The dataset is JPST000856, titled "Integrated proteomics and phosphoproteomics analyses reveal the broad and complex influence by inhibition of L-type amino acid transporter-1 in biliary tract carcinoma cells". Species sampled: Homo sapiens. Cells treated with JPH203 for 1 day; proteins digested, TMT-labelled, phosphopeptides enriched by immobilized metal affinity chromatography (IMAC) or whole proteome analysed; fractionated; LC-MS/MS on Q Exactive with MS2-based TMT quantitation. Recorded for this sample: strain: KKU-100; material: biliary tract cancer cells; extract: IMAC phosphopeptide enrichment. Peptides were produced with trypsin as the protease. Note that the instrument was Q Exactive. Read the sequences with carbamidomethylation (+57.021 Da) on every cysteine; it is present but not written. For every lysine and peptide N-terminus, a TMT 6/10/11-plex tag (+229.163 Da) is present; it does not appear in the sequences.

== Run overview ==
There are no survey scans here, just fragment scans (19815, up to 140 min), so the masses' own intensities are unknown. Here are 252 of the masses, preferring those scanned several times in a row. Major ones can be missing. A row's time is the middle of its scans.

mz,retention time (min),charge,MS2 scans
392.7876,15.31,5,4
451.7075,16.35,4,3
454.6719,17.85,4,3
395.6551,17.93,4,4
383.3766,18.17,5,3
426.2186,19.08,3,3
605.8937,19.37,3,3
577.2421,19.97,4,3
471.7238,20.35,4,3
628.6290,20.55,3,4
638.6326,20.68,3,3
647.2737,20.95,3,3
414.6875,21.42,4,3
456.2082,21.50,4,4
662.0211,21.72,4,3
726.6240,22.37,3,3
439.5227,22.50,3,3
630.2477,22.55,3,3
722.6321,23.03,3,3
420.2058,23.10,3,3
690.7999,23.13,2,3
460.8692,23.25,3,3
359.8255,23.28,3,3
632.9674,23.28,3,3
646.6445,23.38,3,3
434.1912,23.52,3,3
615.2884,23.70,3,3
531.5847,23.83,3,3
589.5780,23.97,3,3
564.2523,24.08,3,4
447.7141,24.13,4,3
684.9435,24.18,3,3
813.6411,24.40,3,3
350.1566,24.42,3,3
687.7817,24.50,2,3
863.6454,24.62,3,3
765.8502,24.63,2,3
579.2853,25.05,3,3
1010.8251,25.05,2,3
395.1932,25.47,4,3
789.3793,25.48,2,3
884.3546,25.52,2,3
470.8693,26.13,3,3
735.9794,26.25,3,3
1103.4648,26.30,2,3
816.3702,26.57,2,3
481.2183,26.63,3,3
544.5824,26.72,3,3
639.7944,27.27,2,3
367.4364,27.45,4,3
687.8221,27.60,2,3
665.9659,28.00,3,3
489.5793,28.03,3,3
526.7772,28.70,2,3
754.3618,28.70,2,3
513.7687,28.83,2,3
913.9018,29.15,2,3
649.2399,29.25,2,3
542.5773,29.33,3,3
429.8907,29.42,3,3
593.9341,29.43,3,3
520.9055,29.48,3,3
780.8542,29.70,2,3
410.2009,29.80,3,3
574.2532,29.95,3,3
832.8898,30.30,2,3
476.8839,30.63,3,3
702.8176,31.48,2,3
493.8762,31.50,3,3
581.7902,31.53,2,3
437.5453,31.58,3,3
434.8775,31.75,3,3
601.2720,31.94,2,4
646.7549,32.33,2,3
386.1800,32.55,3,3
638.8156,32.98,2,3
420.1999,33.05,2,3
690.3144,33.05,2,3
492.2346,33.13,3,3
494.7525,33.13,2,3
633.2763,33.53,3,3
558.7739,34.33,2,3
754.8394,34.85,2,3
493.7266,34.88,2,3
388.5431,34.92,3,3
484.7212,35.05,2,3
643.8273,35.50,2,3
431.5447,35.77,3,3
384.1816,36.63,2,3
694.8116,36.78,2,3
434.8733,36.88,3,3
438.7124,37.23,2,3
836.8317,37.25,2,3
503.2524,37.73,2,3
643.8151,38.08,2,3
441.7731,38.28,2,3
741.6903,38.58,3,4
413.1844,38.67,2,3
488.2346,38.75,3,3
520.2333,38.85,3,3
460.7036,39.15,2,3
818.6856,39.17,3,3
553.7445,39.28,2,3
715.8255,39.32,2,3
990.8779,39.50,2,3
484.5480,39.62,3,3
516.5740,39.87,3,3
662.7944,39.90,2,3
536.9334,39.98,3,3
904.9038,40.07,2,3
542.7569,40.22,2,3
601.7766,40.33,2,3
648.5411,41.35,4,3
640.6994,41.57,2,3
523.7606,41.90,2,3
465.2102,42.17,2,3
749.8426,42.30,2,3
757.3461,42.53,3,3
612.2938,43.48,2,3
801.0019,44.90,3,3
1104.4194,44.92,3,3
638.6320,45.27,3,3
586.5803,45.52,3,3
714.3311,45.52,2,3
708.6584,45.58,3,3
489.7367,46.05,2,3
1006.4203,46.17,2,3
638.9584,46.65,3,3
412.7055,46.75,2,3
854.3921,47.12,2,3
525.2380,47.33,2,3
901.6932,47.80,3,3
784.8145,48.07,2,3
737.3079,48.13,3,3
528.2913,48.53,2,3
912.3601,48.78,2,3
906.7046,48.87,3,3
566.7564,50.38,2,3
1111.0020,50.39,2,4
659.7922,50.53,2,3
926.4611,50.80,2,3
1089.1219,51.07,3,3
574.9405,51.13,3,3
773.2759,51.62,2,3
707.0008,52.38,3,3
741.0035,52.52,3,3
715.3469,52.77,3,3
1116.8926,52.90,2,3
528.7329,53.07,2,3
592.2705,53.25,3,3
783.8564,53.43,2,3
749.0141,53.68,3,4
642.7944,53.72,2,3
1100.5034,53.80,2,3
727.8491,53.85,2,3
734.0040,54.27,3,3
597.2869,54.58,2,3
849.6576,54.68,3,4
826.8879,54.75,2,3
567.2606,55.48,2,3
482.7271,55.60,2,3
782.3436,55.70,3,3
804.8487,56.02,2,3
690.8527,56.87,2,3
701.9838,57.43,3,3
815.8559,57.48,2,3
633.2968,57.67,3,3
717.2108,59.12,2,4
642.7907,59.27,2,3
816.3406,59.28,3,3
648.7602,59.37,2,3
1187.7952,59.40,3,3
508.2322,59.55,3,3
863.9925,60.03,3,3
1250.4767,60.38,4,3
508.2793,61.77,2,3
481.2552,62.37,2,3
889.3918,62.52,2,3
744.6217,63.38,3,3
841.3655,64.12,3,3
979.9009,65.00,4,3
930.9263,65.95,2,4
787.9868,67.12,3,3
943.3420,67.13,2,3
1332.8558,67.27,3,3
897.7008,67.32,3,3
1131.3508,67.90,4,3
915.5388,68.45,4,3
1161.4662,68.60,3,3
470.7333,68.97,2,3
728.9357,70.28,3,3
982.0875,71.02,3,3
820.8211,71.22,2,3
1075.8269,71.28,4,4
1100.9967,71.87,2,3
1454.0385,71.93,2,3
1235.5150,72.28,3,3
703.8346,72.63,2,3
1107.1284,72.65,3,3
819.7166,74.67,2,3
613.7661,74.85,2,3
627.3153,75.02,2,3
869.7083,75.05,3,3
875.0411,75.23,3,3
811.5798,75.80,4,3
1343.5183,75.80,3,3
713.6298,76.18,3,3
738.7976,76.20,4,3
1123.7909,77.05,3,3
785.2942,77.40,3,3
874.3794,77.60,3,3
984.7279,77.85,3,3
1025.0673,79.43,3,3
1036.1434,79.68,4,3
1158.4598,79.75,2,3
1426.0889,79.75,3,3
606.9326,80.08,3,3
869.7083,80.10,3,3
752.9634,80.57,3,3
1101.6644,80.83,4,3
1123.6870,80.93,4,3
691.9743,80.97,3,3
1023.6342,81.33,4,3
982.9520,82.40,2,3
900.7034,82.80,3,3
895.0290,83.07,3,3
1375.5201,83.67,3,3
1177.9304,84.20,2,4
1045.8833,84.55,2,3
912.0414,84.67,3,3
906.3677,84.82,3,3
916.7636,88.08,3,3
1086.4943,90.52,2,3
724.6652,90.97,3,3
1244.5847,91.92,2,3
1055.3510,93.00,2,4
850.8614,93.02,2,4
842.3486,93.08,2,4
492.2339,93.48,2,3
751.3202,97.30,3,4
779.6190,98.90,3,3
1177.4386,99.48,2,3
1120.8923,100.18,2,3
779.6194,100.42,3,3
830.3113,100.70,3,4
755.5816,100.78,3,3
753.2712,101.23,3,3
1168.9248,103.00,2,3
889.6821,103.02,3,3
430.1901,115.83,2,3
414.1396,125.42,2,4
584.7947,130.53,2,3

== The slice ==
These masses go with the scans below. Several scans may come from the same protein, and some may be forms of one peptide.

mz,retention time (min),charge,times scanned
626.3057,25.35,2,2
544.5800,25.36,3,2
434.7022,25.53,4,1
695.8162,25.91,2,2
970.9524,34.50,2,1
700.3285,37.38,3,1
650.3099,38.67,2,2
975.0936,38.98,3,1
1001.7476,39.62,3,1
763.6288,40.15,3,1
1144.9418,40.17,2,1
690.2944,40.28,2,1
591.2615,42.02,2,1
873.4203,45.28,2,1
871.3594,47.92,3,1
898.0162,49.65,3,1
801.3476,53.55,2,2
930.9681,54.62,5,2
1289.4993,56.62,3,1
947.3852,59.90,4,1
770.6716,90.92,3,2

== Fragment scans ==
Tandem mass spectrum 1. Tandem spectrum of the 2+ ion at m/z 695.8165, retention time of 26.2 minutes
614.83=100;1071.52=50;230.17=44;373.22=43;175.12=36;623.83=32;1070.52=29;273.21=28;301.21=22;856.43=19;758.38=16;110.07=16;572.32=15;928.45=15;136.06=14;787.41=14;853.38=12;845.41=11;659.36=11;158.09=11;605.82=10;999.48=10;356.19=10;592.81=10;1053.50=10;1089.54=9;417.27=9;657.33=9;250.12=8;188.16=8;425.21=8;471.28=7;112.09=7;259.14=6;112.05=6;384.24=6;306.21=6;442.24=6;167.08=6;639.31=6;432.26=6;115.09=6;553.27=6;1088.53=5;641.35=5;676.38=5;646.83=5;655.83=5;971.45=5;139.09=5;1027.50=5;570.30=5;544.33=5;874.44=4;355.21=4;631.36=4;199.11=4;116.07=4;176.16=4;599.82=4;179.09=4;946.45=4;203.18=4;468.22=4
Identified fragments:
y1: 175.12
y3: 373.22
b1: 301.21
y1-NH3: 158.09
y2-NH3: 259.14
y3-H2O: 355.21
y3-NH3: 356.19
y4-H3PO4: 442.24
y5-H3PO4: 570.30
y6-H3PO4: 657.33
y7-H3PO4: 758.38
y8-H3PO4: 845.41
b2-CH4SO: 384.24
b3-CH4SO: 471.28
b4-CH4SO: 572.32
b5-CH4SO: 659.36
b6-CH4SO: 787.41
a1: 273.21
p-H3PO4^2: 646.83
R-NH3 immonium: 112.09
cleaved tag: 230.17
Interpretation: AM(ox)STSQS(ph)PTR (very strong, 98%)
Protein: Zinc finger protein with KRAB and SCAN domains 8 (ZKSCAN8, Q15776)

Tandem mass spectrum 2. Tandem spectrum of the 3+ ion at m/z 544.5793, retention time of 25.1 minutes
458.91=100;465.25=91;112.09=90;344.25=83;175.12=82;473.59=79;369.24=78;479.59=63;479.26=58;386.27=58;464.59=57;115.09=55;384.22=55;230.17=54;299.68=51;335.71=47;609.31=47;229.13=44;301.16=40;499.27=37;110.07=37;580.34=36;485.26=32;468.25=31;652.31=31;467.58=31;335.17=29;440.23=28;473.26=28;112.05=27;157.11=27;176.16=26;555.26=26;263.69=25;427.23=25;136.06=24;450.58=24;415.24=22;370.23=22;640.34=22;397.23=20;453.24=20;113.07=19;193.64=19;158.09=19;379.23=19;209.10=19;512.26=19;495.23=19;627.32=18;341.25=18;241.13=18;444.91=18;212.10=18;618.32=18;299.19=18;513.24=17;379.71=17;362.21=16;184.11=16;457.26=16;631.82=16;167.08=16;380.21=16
Identified fragments:
y1: 175.12
b1: 386.27
b1^2: 193.64
b3^2: 299.19
y1-H2O: 157.11
y1-NH3: 158.09
y3-H3PO4: 301.16
y4-H3PO4: 457.26
y4-H3PO4^2: 229.13
y6-H3PO4^2: 335.17
b3-NH3: 580.34
b5-H3PO4^2: 384.22
R-NH3 immonium: 112.09
cleaved tag: 230.17
Interpretation: RPNTS(ph)PDRGS(ph)R (strong, 95%); or RPNT(ph)SPDRGS(ph)R (very weak, 5%)
The peaks do not settle the modification site.
Protein: Zinc finger CCCH domain-containing protein 18 (ZC3H18, Q86VM9)

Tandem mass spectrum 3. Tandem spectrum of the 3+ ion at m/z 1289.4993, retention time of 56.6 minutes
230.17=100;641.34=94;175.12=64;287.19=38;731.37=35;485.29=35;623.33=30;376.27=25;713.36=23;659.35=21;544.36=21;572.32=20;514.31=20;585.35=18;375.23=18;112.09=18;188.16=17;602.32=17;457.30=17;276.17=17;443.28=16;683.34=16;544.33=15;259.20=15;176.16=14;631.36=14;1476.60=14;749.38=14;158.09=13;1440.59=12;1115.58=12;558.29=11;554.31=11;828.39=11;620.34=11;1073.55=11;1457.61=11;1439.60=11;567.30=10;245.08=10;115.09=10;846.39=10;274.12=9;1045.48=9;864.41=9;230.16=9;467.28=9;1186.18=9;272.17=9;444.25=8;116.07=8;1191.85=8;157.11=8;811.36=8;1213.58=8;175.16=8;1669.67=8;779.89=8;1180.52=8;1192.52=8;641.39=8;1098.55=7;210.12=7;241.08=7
Identified fragments:
y1: 175.12
y2: 276.17
y3: 375.23
b1: 287.19
b3: 485.29
b4: 572.32
b5: 659.35
b8: 1045.48
y1-H2O: 157.11
y1-NH3: 158.09
y4-H3PO4: 444.25
y6-H3PO4: 602.32
y7-H3PO4: 731.37
y8-H3PO4: 846.39
y10-H3PO4: 1115.58
y10-H3PO4^2: 558.29
b3-H2O: 467.28
b4-H2O: 554.31
b5-H2O: 641.34
b12-H2O: 1457.61
a1: 259.20
a3: 457.30
a4: 544.33
a5: 631.36
int. DE: 245.08
R-NH3 immonium: 112.09
cleaved tag: 230.17
Interpretation: GPTSSPCEEEGDEGEEDRT(ph)S(ph)DLRDEASS(ph)VTR (very weak, 30%); or GPTSS(ph)PCEEEGDEGEEDRTS(ph)DLRDEASS(ph)VTR (very weak, 20%); or GPTSS(ph)PCEEEGDEGEEDRT(ph)SDLRDEASS(ph)VTR (very weak, 15%); or GPTSS(ph)PCEEEGDEGEEDRT(ph)S(ph)DLRDEASSVTR (very weak, 10%)
The peaks do not settle the modification site.
Protein: Zinc finger CCCH domain-containing protein 18 (ZC3H18, Q86VM9), if the peptide is right

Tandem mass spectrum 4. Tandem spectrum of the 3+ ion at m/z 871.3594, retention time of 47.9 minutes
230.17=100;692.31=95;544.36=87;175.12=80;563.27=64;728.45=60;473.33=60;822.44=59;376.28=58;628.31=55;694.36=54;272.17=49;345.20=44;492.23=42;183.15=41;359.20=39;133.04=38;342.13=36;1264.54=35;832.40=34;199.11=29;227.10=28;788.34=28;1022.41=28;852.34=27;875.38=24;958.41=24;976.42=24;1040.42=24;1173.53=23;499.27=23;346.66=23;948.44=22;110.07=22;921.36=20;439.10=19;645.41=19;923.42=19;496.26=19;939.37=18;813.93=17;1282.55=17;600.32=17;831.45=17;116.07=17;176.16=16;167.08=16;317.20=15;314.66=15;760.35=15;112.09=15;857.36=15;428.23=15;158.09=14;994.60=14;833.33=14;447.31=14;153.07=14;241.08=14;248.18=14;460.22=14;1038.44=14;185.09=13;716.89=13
Identified fragments:
y1: 175.12
y2: 272.17
y3: 359.20
y4: 496.26
y6: 694.36
b1: 345.20
b2: 492.23
b3: 563.27
b4: 692.31
b5: 852.34
b6: 939.37
b7: 1040.42
y1-NH3: 158.09
y8-H3PO4: 923.42
y9-H3PO4: 1038.44
y11-H3PO4: 1264.54
y17-H3PO4^2: 976.42
b2-CH4SO: 428.23
b3-CH4SO: 499.27
b4-CH4SO: 628.31
b5-CH4SO: 788.34
b6-CH4SO: 875.38
b6-H2O: 921.36
b7-H2O: 1022.41
a1: 317.20
int. PED: 342.13
H immonium: 110.07
R-NH3 immonium: 112.09
C(cam) immonium: 133.04
cleaved tag: 230.17
Interpretation: DM(ox)AECSTPLPEDCS(ph)PTHSPR (very strong, 99%)
Protein: A-kinase anchor protein 13 (AKAP13, Q12802)

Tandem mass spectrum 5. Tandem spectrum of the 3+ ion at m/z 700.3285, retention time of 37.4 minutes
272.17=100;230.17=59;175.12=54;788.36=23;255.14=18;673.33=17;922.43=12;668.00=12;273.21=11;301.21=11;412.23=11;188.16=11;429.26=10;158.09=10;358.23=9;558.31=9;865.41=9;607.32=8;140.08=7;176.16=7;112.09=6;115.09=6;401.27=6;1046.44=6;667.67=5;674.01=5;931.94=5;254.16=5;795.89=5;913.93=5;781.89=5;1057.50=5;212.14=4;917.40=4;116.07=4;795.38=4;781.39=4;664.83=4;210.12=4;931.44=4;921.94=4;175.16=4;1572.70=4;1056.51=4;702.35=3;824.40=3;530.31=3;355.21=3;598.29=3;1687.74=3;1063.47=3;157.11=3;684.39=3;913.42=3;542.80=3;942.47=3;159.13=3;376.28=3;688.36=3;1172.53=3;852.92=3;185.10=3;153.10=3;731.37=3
Identified fragments:
y1: 175.12
y2: 272.17
b1: 301.21
b2: 358.23
b3: 429.26
b4: 558.31
b5: 673.33
b6: 788.36
b7: 917.40
b8: 1046.44
b9^2: 702.35
b11^2: 795.38
y1-H2O: 157.11
y1-NH3: 158.09
y2-H2O: 254.16
y2-NH3: 255.14
y3-H3PO4: 355.21
y4-H3PO4: 412.23
y6-H3PO4: 598.29
y8-H3PO4^2: 542.80
y9-H3PO4^2: 607.32
y10-H3PO4^2: 664.83
b13-H3PO4^2: 865.41
a1: 273.21
a3: 401.27
a4: 530.31
p-H3PO4^3: 667.67
R-NH3 immonium: 112.09
cleaved tag: 230.17
p-H3PO4^3+i: 668.00
b11^2+i: 795.89
Interpretation: AGAEDDEEKGEGT(ph)PR (very strong, 99%)
Protein: Zinc finger CCCH domain-containing protein 18 (ZC3H18, Q86VM9)

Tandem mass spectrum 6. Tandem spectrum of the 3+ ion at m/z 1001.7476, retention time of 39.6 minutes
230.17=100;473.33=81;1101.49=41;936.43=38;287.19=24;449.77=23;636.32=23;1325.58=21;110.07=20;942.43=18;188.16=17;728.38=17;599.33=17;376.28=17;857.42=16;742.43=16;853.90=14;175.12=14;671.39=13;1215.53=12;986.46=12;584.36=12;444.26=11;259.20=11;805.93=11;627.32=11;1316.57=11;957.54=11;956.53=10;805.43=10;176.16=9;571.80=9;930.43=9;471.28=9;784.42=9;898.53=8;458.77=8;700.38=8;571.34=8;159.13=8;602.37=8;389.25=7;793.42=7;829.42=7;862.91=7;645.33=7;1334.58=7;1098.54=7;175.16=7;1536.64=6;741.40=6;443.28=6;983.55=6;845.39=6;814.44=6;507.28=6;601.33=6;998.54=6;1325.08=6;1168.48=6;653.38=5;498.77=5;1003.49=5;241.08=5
Identified fragments:
y1: 376.28
y2: 473.33
y3: 602.37
b1: 287.19
b3: 471.28
b4: 599.33
b5: 728.38
b6: 857.42
b7: 986.46
b8: 1101.49
b9: 1215.53
y3-H2O: 584.36
y4-H3PO4: 671.39
y5-H3PO4: 742.43
y6-H3PO4: 898.53
y6-H3PO4^2: 449.77
y7-H3PO4^2: 507.28
y8-H3PO4^2: 571.80
y9-H3PO4^2: 636.32
b10-H2O: 1334.58
b12-H3PO4: 1536.64
a1: 259.20
a3: 443.28
a4: 571.34
a5: 700.38
a6: 829.42
H immonium: 110.07
cleaved tag: 230.17
Interpretation: GPSQEEEDNHS(ph)DEEDRAS(ph)EPK (very strong, 99%)
Protein: Zinc finger CCCH domain-containing protein 18 (ZC3H18, Q86VM9)

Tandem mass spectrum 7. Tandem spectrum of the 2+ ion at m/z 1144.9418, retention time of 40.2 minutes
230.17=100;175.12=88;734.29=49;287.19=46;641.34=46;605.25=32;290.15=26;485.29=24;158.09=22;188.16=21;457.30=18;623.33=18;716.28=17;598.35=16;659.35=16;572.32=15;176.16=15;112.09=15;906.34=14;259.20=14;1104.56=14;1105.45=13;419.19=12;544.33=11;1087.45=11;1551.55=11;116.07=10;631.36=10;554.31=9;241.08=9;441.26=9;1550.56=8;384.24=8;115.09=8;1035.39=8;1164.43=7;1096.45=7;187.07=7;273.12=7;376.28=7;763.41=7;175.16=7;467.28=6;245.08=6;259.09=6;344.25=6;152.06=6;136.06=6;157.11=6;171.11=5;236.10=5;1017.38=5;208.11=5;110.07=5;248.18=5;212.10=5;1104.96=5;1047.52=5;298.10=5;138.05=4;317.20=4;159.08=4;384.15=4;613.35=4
Identified fragments:
y1: 175.12
y2: 290.15
y3: 419.19
y5: 605.25
y6: 734.29
y8: 906.34
y9: 1035.39
y10: 1164.43
y13: 1550.56
b1: 287.19
b2: 384.24
b3: 485.29
b4: 572.32
y1-H2O: 157.11
y1-NH3: 158.09
y2-NH3: 273.12
y6-H2O: 716.28
y9-H2O: 1017.38
b3-H2O: 467.28
b4-H2O: 554.31
b5-H3PO4: 641.34
a1: 259.20
a3: 457.30
a4: 544.33
int. EG-CO: 159.08
int. EG: 187.07
int. EE-H2O: 241.08
int. DE: 245.08
int. EE: 259.09
R-NH3 immonium: 112.09
cleaved tag: 230.17
y13+i: 1551.55
Interpretation: GPTSS(ph)PCEEEGDEGEEDR (very strong, 98%)
Protein: Zinc finger CCCH domain-containing protein 18 (ZC3H18, Q86VM9)

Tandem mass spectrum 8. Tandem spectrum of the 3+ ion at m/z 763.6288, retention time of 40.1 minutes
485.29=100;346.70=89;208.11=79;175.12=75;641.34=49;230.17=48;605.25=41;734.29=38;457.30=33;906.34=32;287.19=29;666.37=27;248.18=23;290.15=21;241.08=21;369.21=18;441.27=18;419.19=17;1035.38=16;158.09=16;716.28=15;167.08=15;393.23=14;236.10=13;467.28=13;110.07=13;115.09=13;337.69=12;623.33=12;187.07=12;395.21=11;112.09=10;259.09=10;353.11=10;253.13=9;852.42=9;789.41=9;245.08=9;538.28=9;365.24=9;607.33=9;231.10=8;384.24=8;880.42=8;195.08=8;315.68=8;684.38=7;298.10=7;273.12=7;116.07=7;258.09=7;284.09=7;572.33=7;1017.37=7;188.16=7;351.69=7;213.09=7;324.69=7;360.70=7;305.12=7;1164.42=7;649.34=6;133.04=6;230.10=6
Same neutral mass as scan 7, at another charge and at about the same time. Shared peaks include scan 7's y1, y2, y3, y5, y6, y8, y9 and y10.
Identified fragments:
y1: 175.12
y2: 290.15
y3: 419.19
y5: 605.25
y6: 734.29
y8: 906.34
y9: 1035.38
y10: 1164.42
b1: 287.19
b2: 384.24
b3: 485.29
b4: 572.33
y1-NH3: 158.09
y2-NH3: 273.12
y6-H2O: 716.28
y9-H2O: 1017.37
b3-H2O: 467.28
b5-H3PO4: 641.34
a3: 457.30
int. EG: 187.07
int. PC-CO: 230.10
int. EE-CO: 231.10
int. EE-H2O: 241.08
int. DE: 245.08
int. PC: 258.09
int. EE: 259.09
R-NH3 immonium: 112.09
C(cam) immonium: 133.04
cleaved tag: 230.17
Interpretation: GPTSS(ph)PCEEEGDEGEEDR (strong, 95%)
Protein: Zinc finger CCCH domain-containing protein 18 (ZC3H18, Q86VM9)

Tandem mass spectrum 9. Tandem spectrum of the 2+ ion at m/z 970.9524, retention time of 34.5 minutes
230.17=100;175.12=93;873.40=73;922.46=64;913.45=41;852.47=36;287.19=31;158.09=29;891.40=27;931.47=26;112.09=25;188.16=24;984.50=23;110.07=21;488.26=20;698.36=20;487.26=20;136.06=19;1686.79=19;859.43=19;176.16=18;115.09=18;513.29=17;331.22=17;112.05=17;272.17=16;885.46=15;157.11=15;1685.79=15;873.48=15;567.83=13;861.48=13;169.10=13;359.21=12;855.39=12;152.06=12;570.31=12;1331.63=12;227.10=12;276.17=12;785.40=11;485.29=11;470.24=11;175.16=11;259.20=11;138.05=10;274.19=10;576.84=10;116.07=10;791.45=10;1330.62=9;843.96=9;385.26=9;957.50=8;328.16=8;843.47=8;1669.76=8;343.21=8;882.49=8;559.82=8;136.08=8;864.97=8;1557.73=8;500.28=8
Identified fragments:
y1: 175.12
y2: 276.17
b1: 287.19
b3: 513.29
b4: 570.31
b5: 698.36
b6: 785.40
b7: 913.45
b8: 984.50
y1-H2O: 157.11
y1-NH3: 158.09
y9-H3PO4: 859.43
y14-H3PO4: 1330.62
a1: 259.20
a3: 485.29
a7: 885.46
R-NH3 immonium: 112.09
cleaved tag: 230.17
y14-H3PO4+i: 1331.63
Interpretation: GPEGQSQAPAS(ph)TSASTR (very weak, 35%); or GPEGQSQAPASTSAS(ph)TR (very weak, 20%); or GPEGQSQAPASTS(ph)ASTR (very weak, 20%); or GPEGQSQAPAST(ph)SASTR (very weak, 20%)
The peaks do not settle the modification site.
Protein: A-kinase anchor protein 13 (AKAP13, Q12802)

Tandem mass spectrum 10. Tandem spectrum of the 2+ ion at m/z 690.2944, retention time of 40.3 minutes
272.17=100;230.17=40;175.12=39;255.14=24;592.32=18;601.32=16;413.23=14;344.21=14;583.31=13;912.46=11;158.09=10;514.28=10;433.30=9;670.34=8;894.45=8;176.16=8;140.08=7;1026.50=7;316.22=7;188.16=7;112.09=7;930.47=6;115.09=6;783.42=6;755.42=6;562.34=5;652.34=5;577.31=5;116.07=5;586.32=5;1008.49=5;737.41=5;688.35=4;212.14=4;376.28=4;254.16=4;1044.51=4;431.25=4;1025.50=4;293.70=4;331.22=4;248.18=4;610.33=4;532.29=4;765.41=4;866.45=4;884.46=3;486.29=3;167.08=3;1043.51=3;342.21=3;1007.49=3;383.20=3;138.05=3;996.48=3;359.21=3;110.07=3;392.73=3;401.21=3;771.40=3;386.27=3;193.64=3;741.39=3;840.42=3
Identified fragments:
y1: 175.12
y2: 272.17
y3: 401.21
b1: 344.21
b2: 431.25
b3: 532.29
y1-NH3: 158.09
y2-H2O: 254.16
y2-NH3: 255.14
y3-H2O: 383.20
b2-H2O: 413.23
b3-H2O: 514.28
a1: 316.22
R-NH3 immonium: 112.09
cleaved tag: 230.17
Interpretation: NSTS(ph)S(ph)IEPR (moderate, 65%); or NS(ph)TSS(ph)IEPR (very weak, 15%); or NS(ph)TS(ph)SIEPR (very weak, 10%)
The peaks do not settle the modification site.
Protein: Isoform 6 of Mitogen-activated protein kinase kinase kinase kinase 4 (MAP4K4, O95819-6) (or a close relative)

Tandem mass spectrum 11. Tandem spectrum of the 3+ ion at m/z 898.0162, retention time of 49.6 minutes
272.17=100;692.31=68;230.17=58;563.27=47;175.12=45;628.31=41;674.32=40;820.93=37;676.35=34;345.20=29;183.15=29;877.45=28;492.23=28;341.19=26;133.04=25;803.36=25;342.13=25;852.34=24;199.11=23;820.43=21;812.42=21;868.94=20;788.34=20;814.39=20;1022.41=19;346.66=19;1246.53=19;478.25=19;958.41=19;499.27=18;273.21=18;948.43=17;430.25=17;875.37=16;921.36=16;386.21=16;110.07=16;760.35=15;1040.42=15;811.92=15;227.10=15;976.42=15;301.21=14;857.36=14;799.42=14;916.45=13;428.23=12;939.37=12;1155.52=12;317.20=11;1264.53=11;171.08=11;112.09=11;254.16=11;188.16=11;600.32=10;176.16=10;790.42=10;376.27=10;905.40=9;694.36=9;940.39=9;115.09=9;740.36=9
Relative to scan 4, this peptide measures about 79.97 Da heavier. Shared peaks include scan 4's b2, b3, b4, b5, b6, b7, y1 and y2.
Identified fragments:
y1: 175.12
y2: 272.17
b1: 345.20
b2: 492.23
b3: 563.27
b4: 692.31
b5: 852.34
b6: 939.37
b7: 1040.42
y2-H2O: 254.16
y3-H3PO4: 341.19
y4-H3PO4: 478.25
y6-H3PO4: 676.35
b2-CH4SO: 428.23
b3-CH4SO: 499.27
b4-CH4SO: 628.31
b5-CH4SO: 788.34
b6-CH4SO: 875.37
b6-H2O: 921.36
b7-CH4SO: 976.42
b7-H2O: 1022.41
a1: 317.20
int. PED: 342.13
H immonium: 110.07
R-NH3 immonium: 112.09
C(cam) immonium: 133.04
cleaved tag: 230.17
Interpretation: DM(ox)AECSTPLPEDCS(ph)PTHS(ph)PR (strong, 90%); or DM(ox)AECST(ph)PLPEDCSPTHS(ph)PR (very weak, 5%)
The peaks do not settle the modification site.
Protein: A-kinase anchor protein 13 (AKAP13, Q12802)

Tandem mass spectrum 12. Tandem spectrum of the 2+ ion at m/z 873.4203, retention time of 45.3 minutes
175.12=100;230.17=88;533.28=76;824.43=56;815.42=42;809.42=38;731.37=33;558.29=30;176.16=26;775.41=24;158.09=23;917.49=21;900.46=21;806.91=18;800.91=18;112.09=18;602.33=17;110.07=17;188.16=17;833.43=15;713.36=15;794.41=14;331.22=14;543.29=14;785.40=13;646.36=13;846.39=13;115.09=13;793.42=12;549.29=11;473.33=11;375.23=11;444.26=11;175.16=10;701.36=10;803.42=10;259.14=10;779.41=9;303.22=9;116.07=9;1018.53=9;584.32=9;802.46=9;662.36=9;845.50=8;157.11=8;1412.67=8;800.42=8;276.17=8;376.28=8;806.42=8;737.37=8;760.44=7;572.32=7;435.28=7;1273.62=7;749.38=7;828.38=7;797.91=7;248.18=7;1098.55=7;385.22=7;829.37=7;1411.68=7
Identified fragments:
y1: 175.12
y2: 276.17
y3: 375.23
b1: 331.22
b3: 533.28
b4: 646.36
b5: 802.46
b6: 917.49
y1-H2O: 157.11
y1-NH3: 158.09
y2-NH3: 259.14
y4-H3PO4: 444.26
y6-H3PO4: 602.33
y7-H3PO4: 731.37
y8-H3PO4: 846.39
y10-H3PO4^2: 558.29
b6-NH3: 900.46
b10-H3PO4: 1273.62
b12-H3PO4^2: 737.37
a1: 303.22
p-H3PO4^2: 824.43
int. DLR: 385.22
R-NH3 immonium: 112.09
cleaved tag: 230.17
Interpretation: TSDLRDEASS(ph)VTR (strong, 95%); or TSDLRDEAS(ph)SVTR (very weak, 5%)
The peaks do not settle the modification site.
Protein: Zinc finger CCCH domain-containing protein 18 (ZC3H18, Q86VM9)

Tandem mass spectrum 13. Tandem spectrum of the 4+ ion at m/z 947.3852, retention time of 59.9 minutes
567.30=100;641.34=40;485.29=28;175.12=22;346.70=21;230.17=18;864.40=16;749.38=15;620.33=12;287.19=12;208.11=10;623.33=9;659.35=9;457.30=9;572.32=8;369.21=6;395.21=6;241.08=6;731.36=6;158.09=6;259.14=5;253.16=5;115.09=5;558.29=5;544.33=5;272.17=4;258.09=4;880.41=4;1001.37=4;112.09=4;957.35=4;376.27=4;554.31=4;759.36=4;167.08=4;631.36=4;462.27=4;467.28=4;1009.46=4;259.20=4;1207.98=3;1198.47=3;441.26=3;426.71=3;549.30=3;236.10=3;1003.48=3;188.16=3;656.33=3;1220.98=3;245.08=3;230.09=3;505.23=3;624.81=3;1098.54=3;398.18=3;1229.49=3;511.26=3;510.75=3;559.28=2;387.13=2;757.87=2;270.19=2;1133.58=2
Identified fragments:
y1: 175.12
y4: 462.27
y5: 549.30
y6: 620.33
y7: 749.38
y8: 864.40
y9^2: 510.75
y10: 1133.58
y10^2: 567.30
y11^2: 624.81
b1: 287.19
b3: 485.29
b4: 572.32
y1-NH3: 158.09
y2-NH3: 259.14
y7-H2O: 731.36
y9-NH3: 1003.48
y10-H2O^2: 558.29
b3-H2O: 467.28
b4-H2O: 554.31
b5-H3PO4: 641.34
a1: 259.20
a3: 457.30
a4: 544.33
int. PC-CO: 230.09
int. DE: 245.08
int. PC: 258.09
int. LR: 270.19
int. PCE: 387.13
R-NH3 immonium: 112.09
cleaved tag: 230.17
y9^2+i: 511.26
Interpretation: GPTSS(ph)PCEEEGDEGEEDRTS(ph)DLRDEASSVTR (very weak, 35%); or GPTSS(ph)PCEEEGDEGEEDRT(ph)SDLRDEASSVTR (very weak, 30%); or GPTSSPCEEEGDEGEEDRT(ph)S(ph)DLRDEASSVTR (very weak, 25%)
The peaks do not settle the modification site.
Protein: Zinc finger CCCH domain-containing protein 18 (ZC3H18, Q86VM9)

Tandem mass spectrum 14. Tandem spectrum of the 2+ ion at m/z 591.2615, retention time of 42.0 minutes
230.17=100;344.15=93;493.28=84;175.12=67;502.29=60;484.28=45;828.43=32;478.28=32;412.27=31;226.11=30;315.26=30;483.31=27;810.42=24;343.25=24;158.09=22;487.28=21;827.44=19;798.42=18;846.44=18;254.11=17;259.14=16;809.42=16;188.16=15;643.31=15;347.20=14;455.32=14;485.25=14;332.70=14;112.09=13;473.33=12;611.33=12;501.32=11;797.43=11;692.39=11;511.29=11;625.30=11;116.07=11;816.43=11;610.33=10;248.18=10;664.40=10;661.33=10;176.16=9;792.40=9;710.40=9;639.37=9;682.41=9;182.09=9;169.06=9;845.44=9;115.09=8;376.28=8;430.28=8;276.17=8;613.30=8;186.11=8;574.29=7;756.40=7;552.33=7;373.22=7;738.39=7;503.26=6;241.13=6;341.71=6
Identified fragments:
y1: 175.12
y2: 276.17
y3: 347.20
b1: 343.25
y1-NH3: 158.09
y2-NH3: 259.14
y5-H3PO4: 503.26
y6-H3PO4: 574.29
b2-H3PO4: 412.27
b3-H3PO4: 483.31
a1: 315.26
R-NH3 immonium: 112.09
cleaved tag: 230.17
Interpretation: IS(ph)ASS(ph)ATR (moderate, 65%); or IS(ph)AS(ph)SATR (very weak, 30%)
The peaks do not settle the modification site.
Protein: Paxillin (PXN, P49023)

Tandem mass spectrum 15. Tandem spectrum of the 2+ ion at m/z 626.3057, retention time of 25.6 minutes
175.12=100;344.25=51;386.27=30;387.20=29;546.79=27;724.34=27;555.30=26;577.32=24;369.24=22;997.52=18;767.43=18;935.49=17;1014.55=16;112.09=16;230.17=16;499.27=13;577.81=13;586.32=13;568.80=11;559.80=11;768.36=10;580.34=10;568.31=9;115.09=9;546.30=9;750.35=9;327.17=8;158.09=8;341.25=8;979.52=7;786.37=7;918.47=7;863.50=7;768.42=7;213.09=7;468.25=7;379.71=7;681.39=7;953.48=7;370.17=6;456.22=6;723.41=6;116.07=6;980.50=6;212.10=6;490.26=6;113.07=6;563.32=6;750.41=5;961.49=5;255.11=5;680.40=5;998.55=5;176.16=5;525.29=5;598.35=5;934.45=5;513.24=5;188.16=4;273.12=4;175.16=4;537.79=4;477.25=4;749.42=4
Identified fragments:
y1: 175.12
y3: 387.20
b1: 386.27
y1-NH3: 158.09
y2-NH3: 273.12
y3-NH3: 370.17
y4-H3PO4: 456.22
y7-H3PO4: 768.36
b3-NH3: 580.34
b4-H2O: 680.40
b4-NH3: 681.39
b5-H3PO4: 767.43
b7-H3PO4: 979.52
b7-H3PO4^2: 490.26
p-H3PO4^2: 577.32
R-NH3 immonium: 112.09
cleaved tag: 230.17
Interpretation: RPNTS(ph)PDR (very strong, 99%)
Protein: Zinc finger CCCH domain-containing protein 18 (ZC3H18, Q86VM9)

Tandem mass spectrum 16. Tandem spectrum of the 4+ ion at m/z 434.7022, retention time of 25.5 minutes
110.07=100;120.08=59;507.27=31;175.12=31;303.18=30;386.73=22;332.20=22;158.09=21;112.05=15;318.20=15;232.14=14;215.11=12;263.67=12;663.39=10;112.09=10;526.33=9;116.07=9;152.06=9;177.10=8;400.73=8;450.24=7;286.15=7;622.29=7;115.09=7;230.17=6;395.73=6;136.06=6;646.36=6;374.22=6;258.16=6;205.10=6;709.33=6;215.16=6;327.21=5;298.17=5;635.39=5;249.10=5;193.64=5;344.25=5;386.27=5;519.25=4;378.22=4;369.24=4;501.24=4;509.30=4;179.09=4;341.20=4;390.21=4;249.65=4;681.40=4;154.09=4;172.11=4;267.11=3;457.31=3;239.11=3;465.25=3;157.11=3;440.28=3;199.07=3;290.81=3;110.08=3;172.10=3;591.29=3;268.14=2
Identified fragments:
y1: 175.12
y2: 232.14
y3: 303.18
y4: 450.24
y5: 507.27
b1: 386.27
b1^2: 193.64
b2: 457.31
y1-H2O: 157.11
y1-NH3: 158.09
y2-NH3: 215.11
y3-NH3: 286.15
b2-NH3: 440.28
b3-H3PO4: 526.33
b3-H3PO4^2: 263.67
b4-H3PO4: 663.39
b4-H3PO4^2: 332.20
b5-H3PO4^2: 400.73
b6-H3PO4^2: 465.25
int. GF-CO: 177.10
int. GF: 205.10
int. HE-CO: 239.11
int. HE-H2O: 249.10
int. HE: 267.11
H immonium: 110.07
R-NH3 immonium: 112.09
F immonium: 120.08
cleaved tag: 230.17
Interpretation: RAS(ph)HHESNGFAGR picked at isotope +1 (weak, 50%); or RASHHES(ph)N(deam)GFAGR (very weak, 35%)
Protein: Isoform 6 of Mitogen-activated protein kinase kinase kinase kinase 4 (MAP4K4, O95819-6)

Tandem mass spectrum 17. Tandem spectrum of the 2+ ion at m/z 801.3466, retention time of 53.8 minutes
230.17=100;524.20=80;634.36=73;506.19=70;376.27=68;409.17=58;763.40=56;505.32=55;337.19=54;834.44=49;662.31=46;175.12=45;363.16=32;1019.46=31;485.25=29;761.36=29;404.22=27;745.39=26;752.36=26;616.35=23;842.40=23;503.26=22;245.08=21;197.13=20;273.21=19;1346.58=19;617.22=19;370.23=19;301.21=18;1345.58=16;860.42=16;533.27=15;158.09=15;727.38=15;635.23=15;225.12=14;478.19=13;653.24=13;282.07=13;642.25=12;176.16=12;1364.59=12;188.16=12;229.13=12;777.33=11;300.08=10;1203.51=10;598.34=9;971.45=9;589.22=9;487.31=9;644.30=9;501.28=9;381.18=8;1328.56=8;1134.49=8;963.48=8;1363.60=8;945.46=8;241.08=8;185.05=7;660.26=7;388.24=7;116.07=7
Identified fragments:
y1: 175.12
y4: 404.22
y5: 533.27
y6: 662.31
y7: 777.33
y9: 1019.46
y10: 1134.49
b1: 301.21
y1-NH3: 158.09
y2-NH3: 229.13
y6-H2O: 644.30
y11-H3PO4: 1203.51
b2-H3PO4: 370.23
b3-H3PO4: 485.25
b4-H3PO4: 598.34
b5-H3PO4: 727.38
b6-H3PO4: 842.40
b7-H3PO4: 971.45
a1: 273.21
p-H3PO4^2: 752.36
cleaved tag: 230.17
Interpretation: AS(ph)DLEDEESAAR (very strong, 99%)
Protein: Zinc finger CCCH domain-containing protein 18 (ZC3H18, Q86VM9)

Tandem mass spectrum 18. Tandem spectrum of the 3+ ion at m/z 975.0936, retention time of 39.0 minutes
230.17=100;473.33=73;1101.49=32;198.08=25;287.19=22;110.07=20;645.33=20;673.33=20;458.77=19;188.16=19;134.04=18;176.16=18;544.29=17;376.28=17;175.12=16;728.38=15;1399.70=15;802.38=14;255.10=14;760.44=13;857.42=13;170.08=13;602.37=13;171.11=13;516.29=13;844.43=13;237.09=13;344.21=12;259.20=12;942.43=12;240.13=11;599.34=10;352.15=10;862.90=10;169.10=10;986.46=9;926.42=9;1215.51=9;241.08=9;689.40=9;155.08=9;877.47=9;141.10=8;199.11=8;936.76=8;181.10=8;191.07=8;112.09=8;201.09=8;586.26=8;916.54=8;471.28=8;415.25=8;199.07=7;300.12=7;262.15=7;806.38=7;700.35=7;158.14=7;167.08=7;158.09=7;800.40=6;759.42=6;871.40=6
Relative to scan 6, this peptide measures about 79.96 Da lighter. The peaks in common include that scan's b4, b5, b6, b7, b8, y1, y2 and y3.
Identified fragments:
y1: 376.28
y2: 473.33
y3: 602.37
y4: 689.40
y5: 760.44
y6: 916.54
y6^2: 458.77
y7^2: 516.29
y9^2: 645.33
b1: 287.19
b3: 471.28
b4: 599.34
b5: 728.38
b6: 857.42
b7: 986.46
b8: 1101.49
y13-H3PO4^2: 862.90
a1: 259.20
p-H3PO4^3: 942.43
H immonium: 110.07
R-NH3 immonium: 112.09
cleaved tag: 230.17
Interpretation: GPSQEEEDNHS(ph)DEEDRASEPK (very strong, 99%)
Protein: Zinc finger CCCH domain-containing protein 18 (ZC3H18, Q86VM9)

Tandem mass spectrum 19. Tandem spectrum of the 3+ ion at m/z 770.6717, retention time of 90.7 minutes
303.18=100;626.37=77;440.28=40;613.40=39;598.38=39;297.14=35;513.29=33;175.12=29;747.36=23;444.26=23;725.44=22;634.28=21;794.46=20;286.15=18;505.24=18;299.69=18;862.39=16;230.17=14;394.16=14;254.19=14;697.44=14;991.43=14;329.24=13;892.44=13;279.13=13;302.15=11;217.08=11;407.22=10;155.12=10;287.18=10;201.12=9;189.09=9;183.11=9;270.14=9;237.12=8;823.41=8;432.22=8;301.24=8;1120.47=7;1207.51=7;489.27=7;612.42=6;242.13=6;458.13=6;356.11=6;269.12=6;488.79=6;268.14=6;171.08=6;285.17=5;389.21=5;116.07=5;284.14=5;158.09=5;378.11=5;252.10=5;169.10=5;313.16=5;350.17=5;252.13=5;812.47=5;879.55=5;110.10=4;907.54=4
Identified fragments:
y1: 175.12
y2: 303.18
y4: 505.24
y5: 634.28
y6: 747.36
y7: 862.39
y8: 991.43
y9: 1120.47
y10: 1207.51
b1: 329.24
b2: 444.26
b5: 823.41
y1-NH3: 158.09
y2-H2O: 285.17
y2-NH3: 286.15
b3-H3PO4: 513.29
b4-H3PO4: 626.37
b5-H3PO4: 725.44
b6-H3PO4: 892.44
a1: 301.24
int. LS-H2O: 183.11
int. SE-CO: 189.09
int. LS: 201.12
int. SE: 217.08
cleaved tag: 230.17
Interpretation: VDS(ph)LVS(ph)LSEEDLESDQR (moderate, 65%); or VDS(ph)LVSLS(ph)EEDLESDQR (very weak, 30%)
The peaks do not settle the modification site.
Protein: A-kinase anchor protein 13 (AKAP13, Q12802)

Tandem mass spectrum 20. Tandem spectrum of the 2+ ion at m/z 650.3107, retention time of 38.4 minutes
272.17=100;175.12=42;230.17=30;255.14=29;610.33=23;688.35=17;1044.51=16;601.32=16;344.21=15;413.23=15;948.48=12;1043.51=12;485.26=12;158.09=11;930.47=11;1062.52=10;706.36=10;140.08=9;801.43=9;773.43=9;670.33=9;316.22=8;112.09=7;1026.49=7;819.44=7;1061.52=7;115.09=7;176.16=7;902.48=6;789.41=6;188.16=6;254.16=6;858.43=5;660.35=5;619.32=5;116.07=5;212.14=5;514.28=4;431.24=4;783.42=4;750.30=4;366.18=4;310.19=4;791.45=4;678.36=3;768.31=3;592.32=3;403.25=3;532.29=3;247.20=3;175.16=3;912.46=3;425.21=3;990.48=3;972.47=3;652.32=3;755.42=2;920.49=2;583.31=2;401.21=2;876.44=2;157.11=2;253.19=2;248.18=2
Identified fragments:
y1: 175.12
y2: 272.17
y3: 401.21
b1: 344.21
b2: 431.24
b3: 532.29
b4: 619.32
y1-H2O: 157.11
y1-NH3: 158.09
y2-H2O: 254.16
y2-NH3: 255.14
y8-H3PO4: 858.43
b2-H2O: 413.23
b3-H2O: 514.28
b5-H3PO4: 688.35
b5-H2O: 768.31
b6-H3PO4: 801.43
b7-H3PO4: 930.47
a1: 316.22
a2: 403.25
p-H3PO4^2: 601.32
R-NH3 immonium: 112.09
cleaved tag: 230.17
Interpretation: NSTSS(ph)IEPR (strong, 85%); or NSTS(ph)SIEPR (very weak, 10%); or NS(ph)TSSIEPR (very weak, 5%)
The peaks do not settle the modification site.
Protein: Isoform 6 of Mitogen-activated protein kinase kinase kinase kinase 4 (MAP4K4, O95819-6) (or a close relative)

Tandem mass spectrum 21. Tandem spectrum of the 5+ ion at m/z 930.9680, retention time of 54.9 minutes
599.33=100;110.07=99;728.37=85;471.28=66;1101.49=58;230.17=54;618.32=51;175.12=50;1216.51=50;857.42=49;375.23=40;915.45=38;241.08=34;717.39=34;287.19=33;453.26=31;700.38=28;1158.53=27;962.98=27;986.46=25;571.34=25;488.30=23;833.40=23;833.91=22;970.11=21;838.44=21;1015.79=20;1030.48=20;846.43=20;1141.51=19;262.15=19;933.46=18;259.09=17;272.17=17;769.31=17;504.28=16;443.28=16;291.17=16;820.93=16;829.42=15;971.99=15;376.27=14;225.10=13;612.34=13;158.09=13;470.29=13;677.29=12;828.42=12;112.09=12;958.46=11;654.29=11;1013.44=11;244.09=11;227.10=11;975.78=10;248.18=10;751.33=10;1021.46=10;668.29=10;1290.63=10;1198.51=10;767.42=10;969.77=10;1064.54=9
Against scan 6, the neutral mass is about 1647.58 Da heavier. Shared peaks include scan 6's b1, b3, b4, b5, b6, b7 and b8.
Identified fragments:
y1: 175.12
y2: 262.15
y3: 375.23
y4: 504.28
y5: 618.32
y6: 717.39
y7: 846.43
b1: 287.19
b3: 471.28
b4: 599.33
b5: 728.37
b6: 857.42
b7: 986.46
b8: 1101.49
y1-NH3: 158.09
y7-H2O: 828.42
y8-H3PO4: 915.45
y9-H3PO4: 1030.48
y10-H3PO4: 1158.53
b3-H2O: 453.26
b9-NH3: 1198.51
b10-NH3^2: 668.29
a3: 443.28
a4: 571.34
a5: 700.38
a6: 829.42
a7: 958.46
int. EP: 227.10
int. EE-H2O: 241.08
int. QD: 244.09
int. EE: 259.09
H immonium: 110.07
R-NH3 immonium: 112.09
cleaved tag: 230.17
Interpretation: GPSQEEEDNHS(ph)DEEDRAS(ph)EPKS(ph)QDQDS(ph)EVNELSR (strong, 90%)
Protein: Zinc finger CCCH domain-containing protein 18 (ZC3H18, Q86VM9)

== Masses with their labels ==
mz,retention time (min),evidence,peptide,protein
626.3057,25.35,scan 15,RPNTS(ph)PDR,ZC3H18
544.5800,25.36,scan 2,RPNTS(ph)PDRGS(ph)R (site uncertain),ZC3H18
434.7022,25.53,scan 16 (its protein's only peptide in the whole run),RAS(ph)HHESNGFAGR picked at isotope +1 (modification uncertain),MAP4K4 (rests on one peptide)
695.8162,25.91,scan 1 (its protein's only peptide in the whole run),AM(ox)STSQS(ph)PTR,ZKSCAN8 (rests on one peptide)
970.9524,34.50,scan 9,GPEGQSQAPAS(ph)TSASTR (site uncertain),AKAP13
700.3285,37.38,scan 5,AGAEDDEEKGEGT(ph)PR,ZC3H18
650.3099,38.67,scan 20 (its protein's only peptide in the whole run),NSTSS(ph)IEPR (site uncertain),MAP4K4 (or a close relative) (rests on one peptide)
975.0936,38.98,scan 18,GPSQEEEDNHS(ph)DEEDRASEPK,ZC3H18
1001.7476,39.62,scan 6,GPSQEEEDNHS(ph)DEEDRAS(ph)EPK,ZC3H18
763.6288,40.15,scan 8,GPTSS(ph)PCEEEGDEGEEDR,ZC3H18
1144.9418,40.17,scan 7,GPTSS(ph)PCEEEGDEGEEDR,ZC3H18
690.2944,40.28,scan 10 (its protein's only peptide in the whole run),NSTS(ph)S(ph)IEPR (site uncertain),MAP4K4 (or a close relative) (rests on one peptide)
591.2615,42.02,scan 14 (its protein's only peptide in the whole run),IS(ph)ASS(ph)ATR (site uncertain),PXN (rests on one peptide)
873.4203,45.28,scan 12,TSDLRDEASS(ph)VTR (site uncertain),ZC3H18
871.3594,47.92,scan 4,DM(ox)AECSTPLPEDCS(ph)PTHSPR,AKAP13
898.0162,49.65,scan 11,DM(ox)AECSTPLPEDCS(ph)PTHS(ph)PR (site uncertain),AKAP13
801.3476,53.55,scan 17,AS(ph)DLEDEESAAR,ZC3H18
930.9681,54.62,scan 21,GPSQEEEDNHS(ph)DEEDRAS(ph)EPKS(ph)QDQDS(ph)EVNELSR,ZC3H18
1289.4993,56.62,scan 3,GPTSSPCEEEGDEGEEDRT(ph)S(ph)DLRDEASS(ph)VTR (only a guess),"ZC3H18, if the peptide is right"
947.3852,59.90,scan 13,GPTSS(ph)PCEEEGDEGEEDRTS(ph)DLRDEASSVTR (site uncertain),ZC3H18
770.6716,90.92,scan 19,VDS(ph)LVS(ph)LSEEDLESDQR (site uncertain),AKAP13

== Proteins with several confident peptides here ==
- Scans 2, 5, 6, 7, 8, 12, 13, 15, 17, 18 and 21: 9 peptides of Zinc finger CCCH domain-containing protein 18 (ZC3H18, Q86VM9). These scans cover residues 45-121, 150-164 and 848-858 of its 953 residues. Scan 3 may belong here too.
- Scans 4, 9, 11 and 19: 3 peptides of A-kinase anchor protein 13 (AKAP13, Q12802). These scans cover residues 1640-1656, 2385-2404 and 2756-2772 of its 2813 residues.
- Scans 10, 16 and 20: 2 peptides of Isoform 6 of Mitogen-activated protein kinase kinase kinase kinase 4 (MAP4K4, O95819-6). These scans cover residues 624-632 and 816-828 of its 1273 residues. 1 of the peptides could also come from a close relative.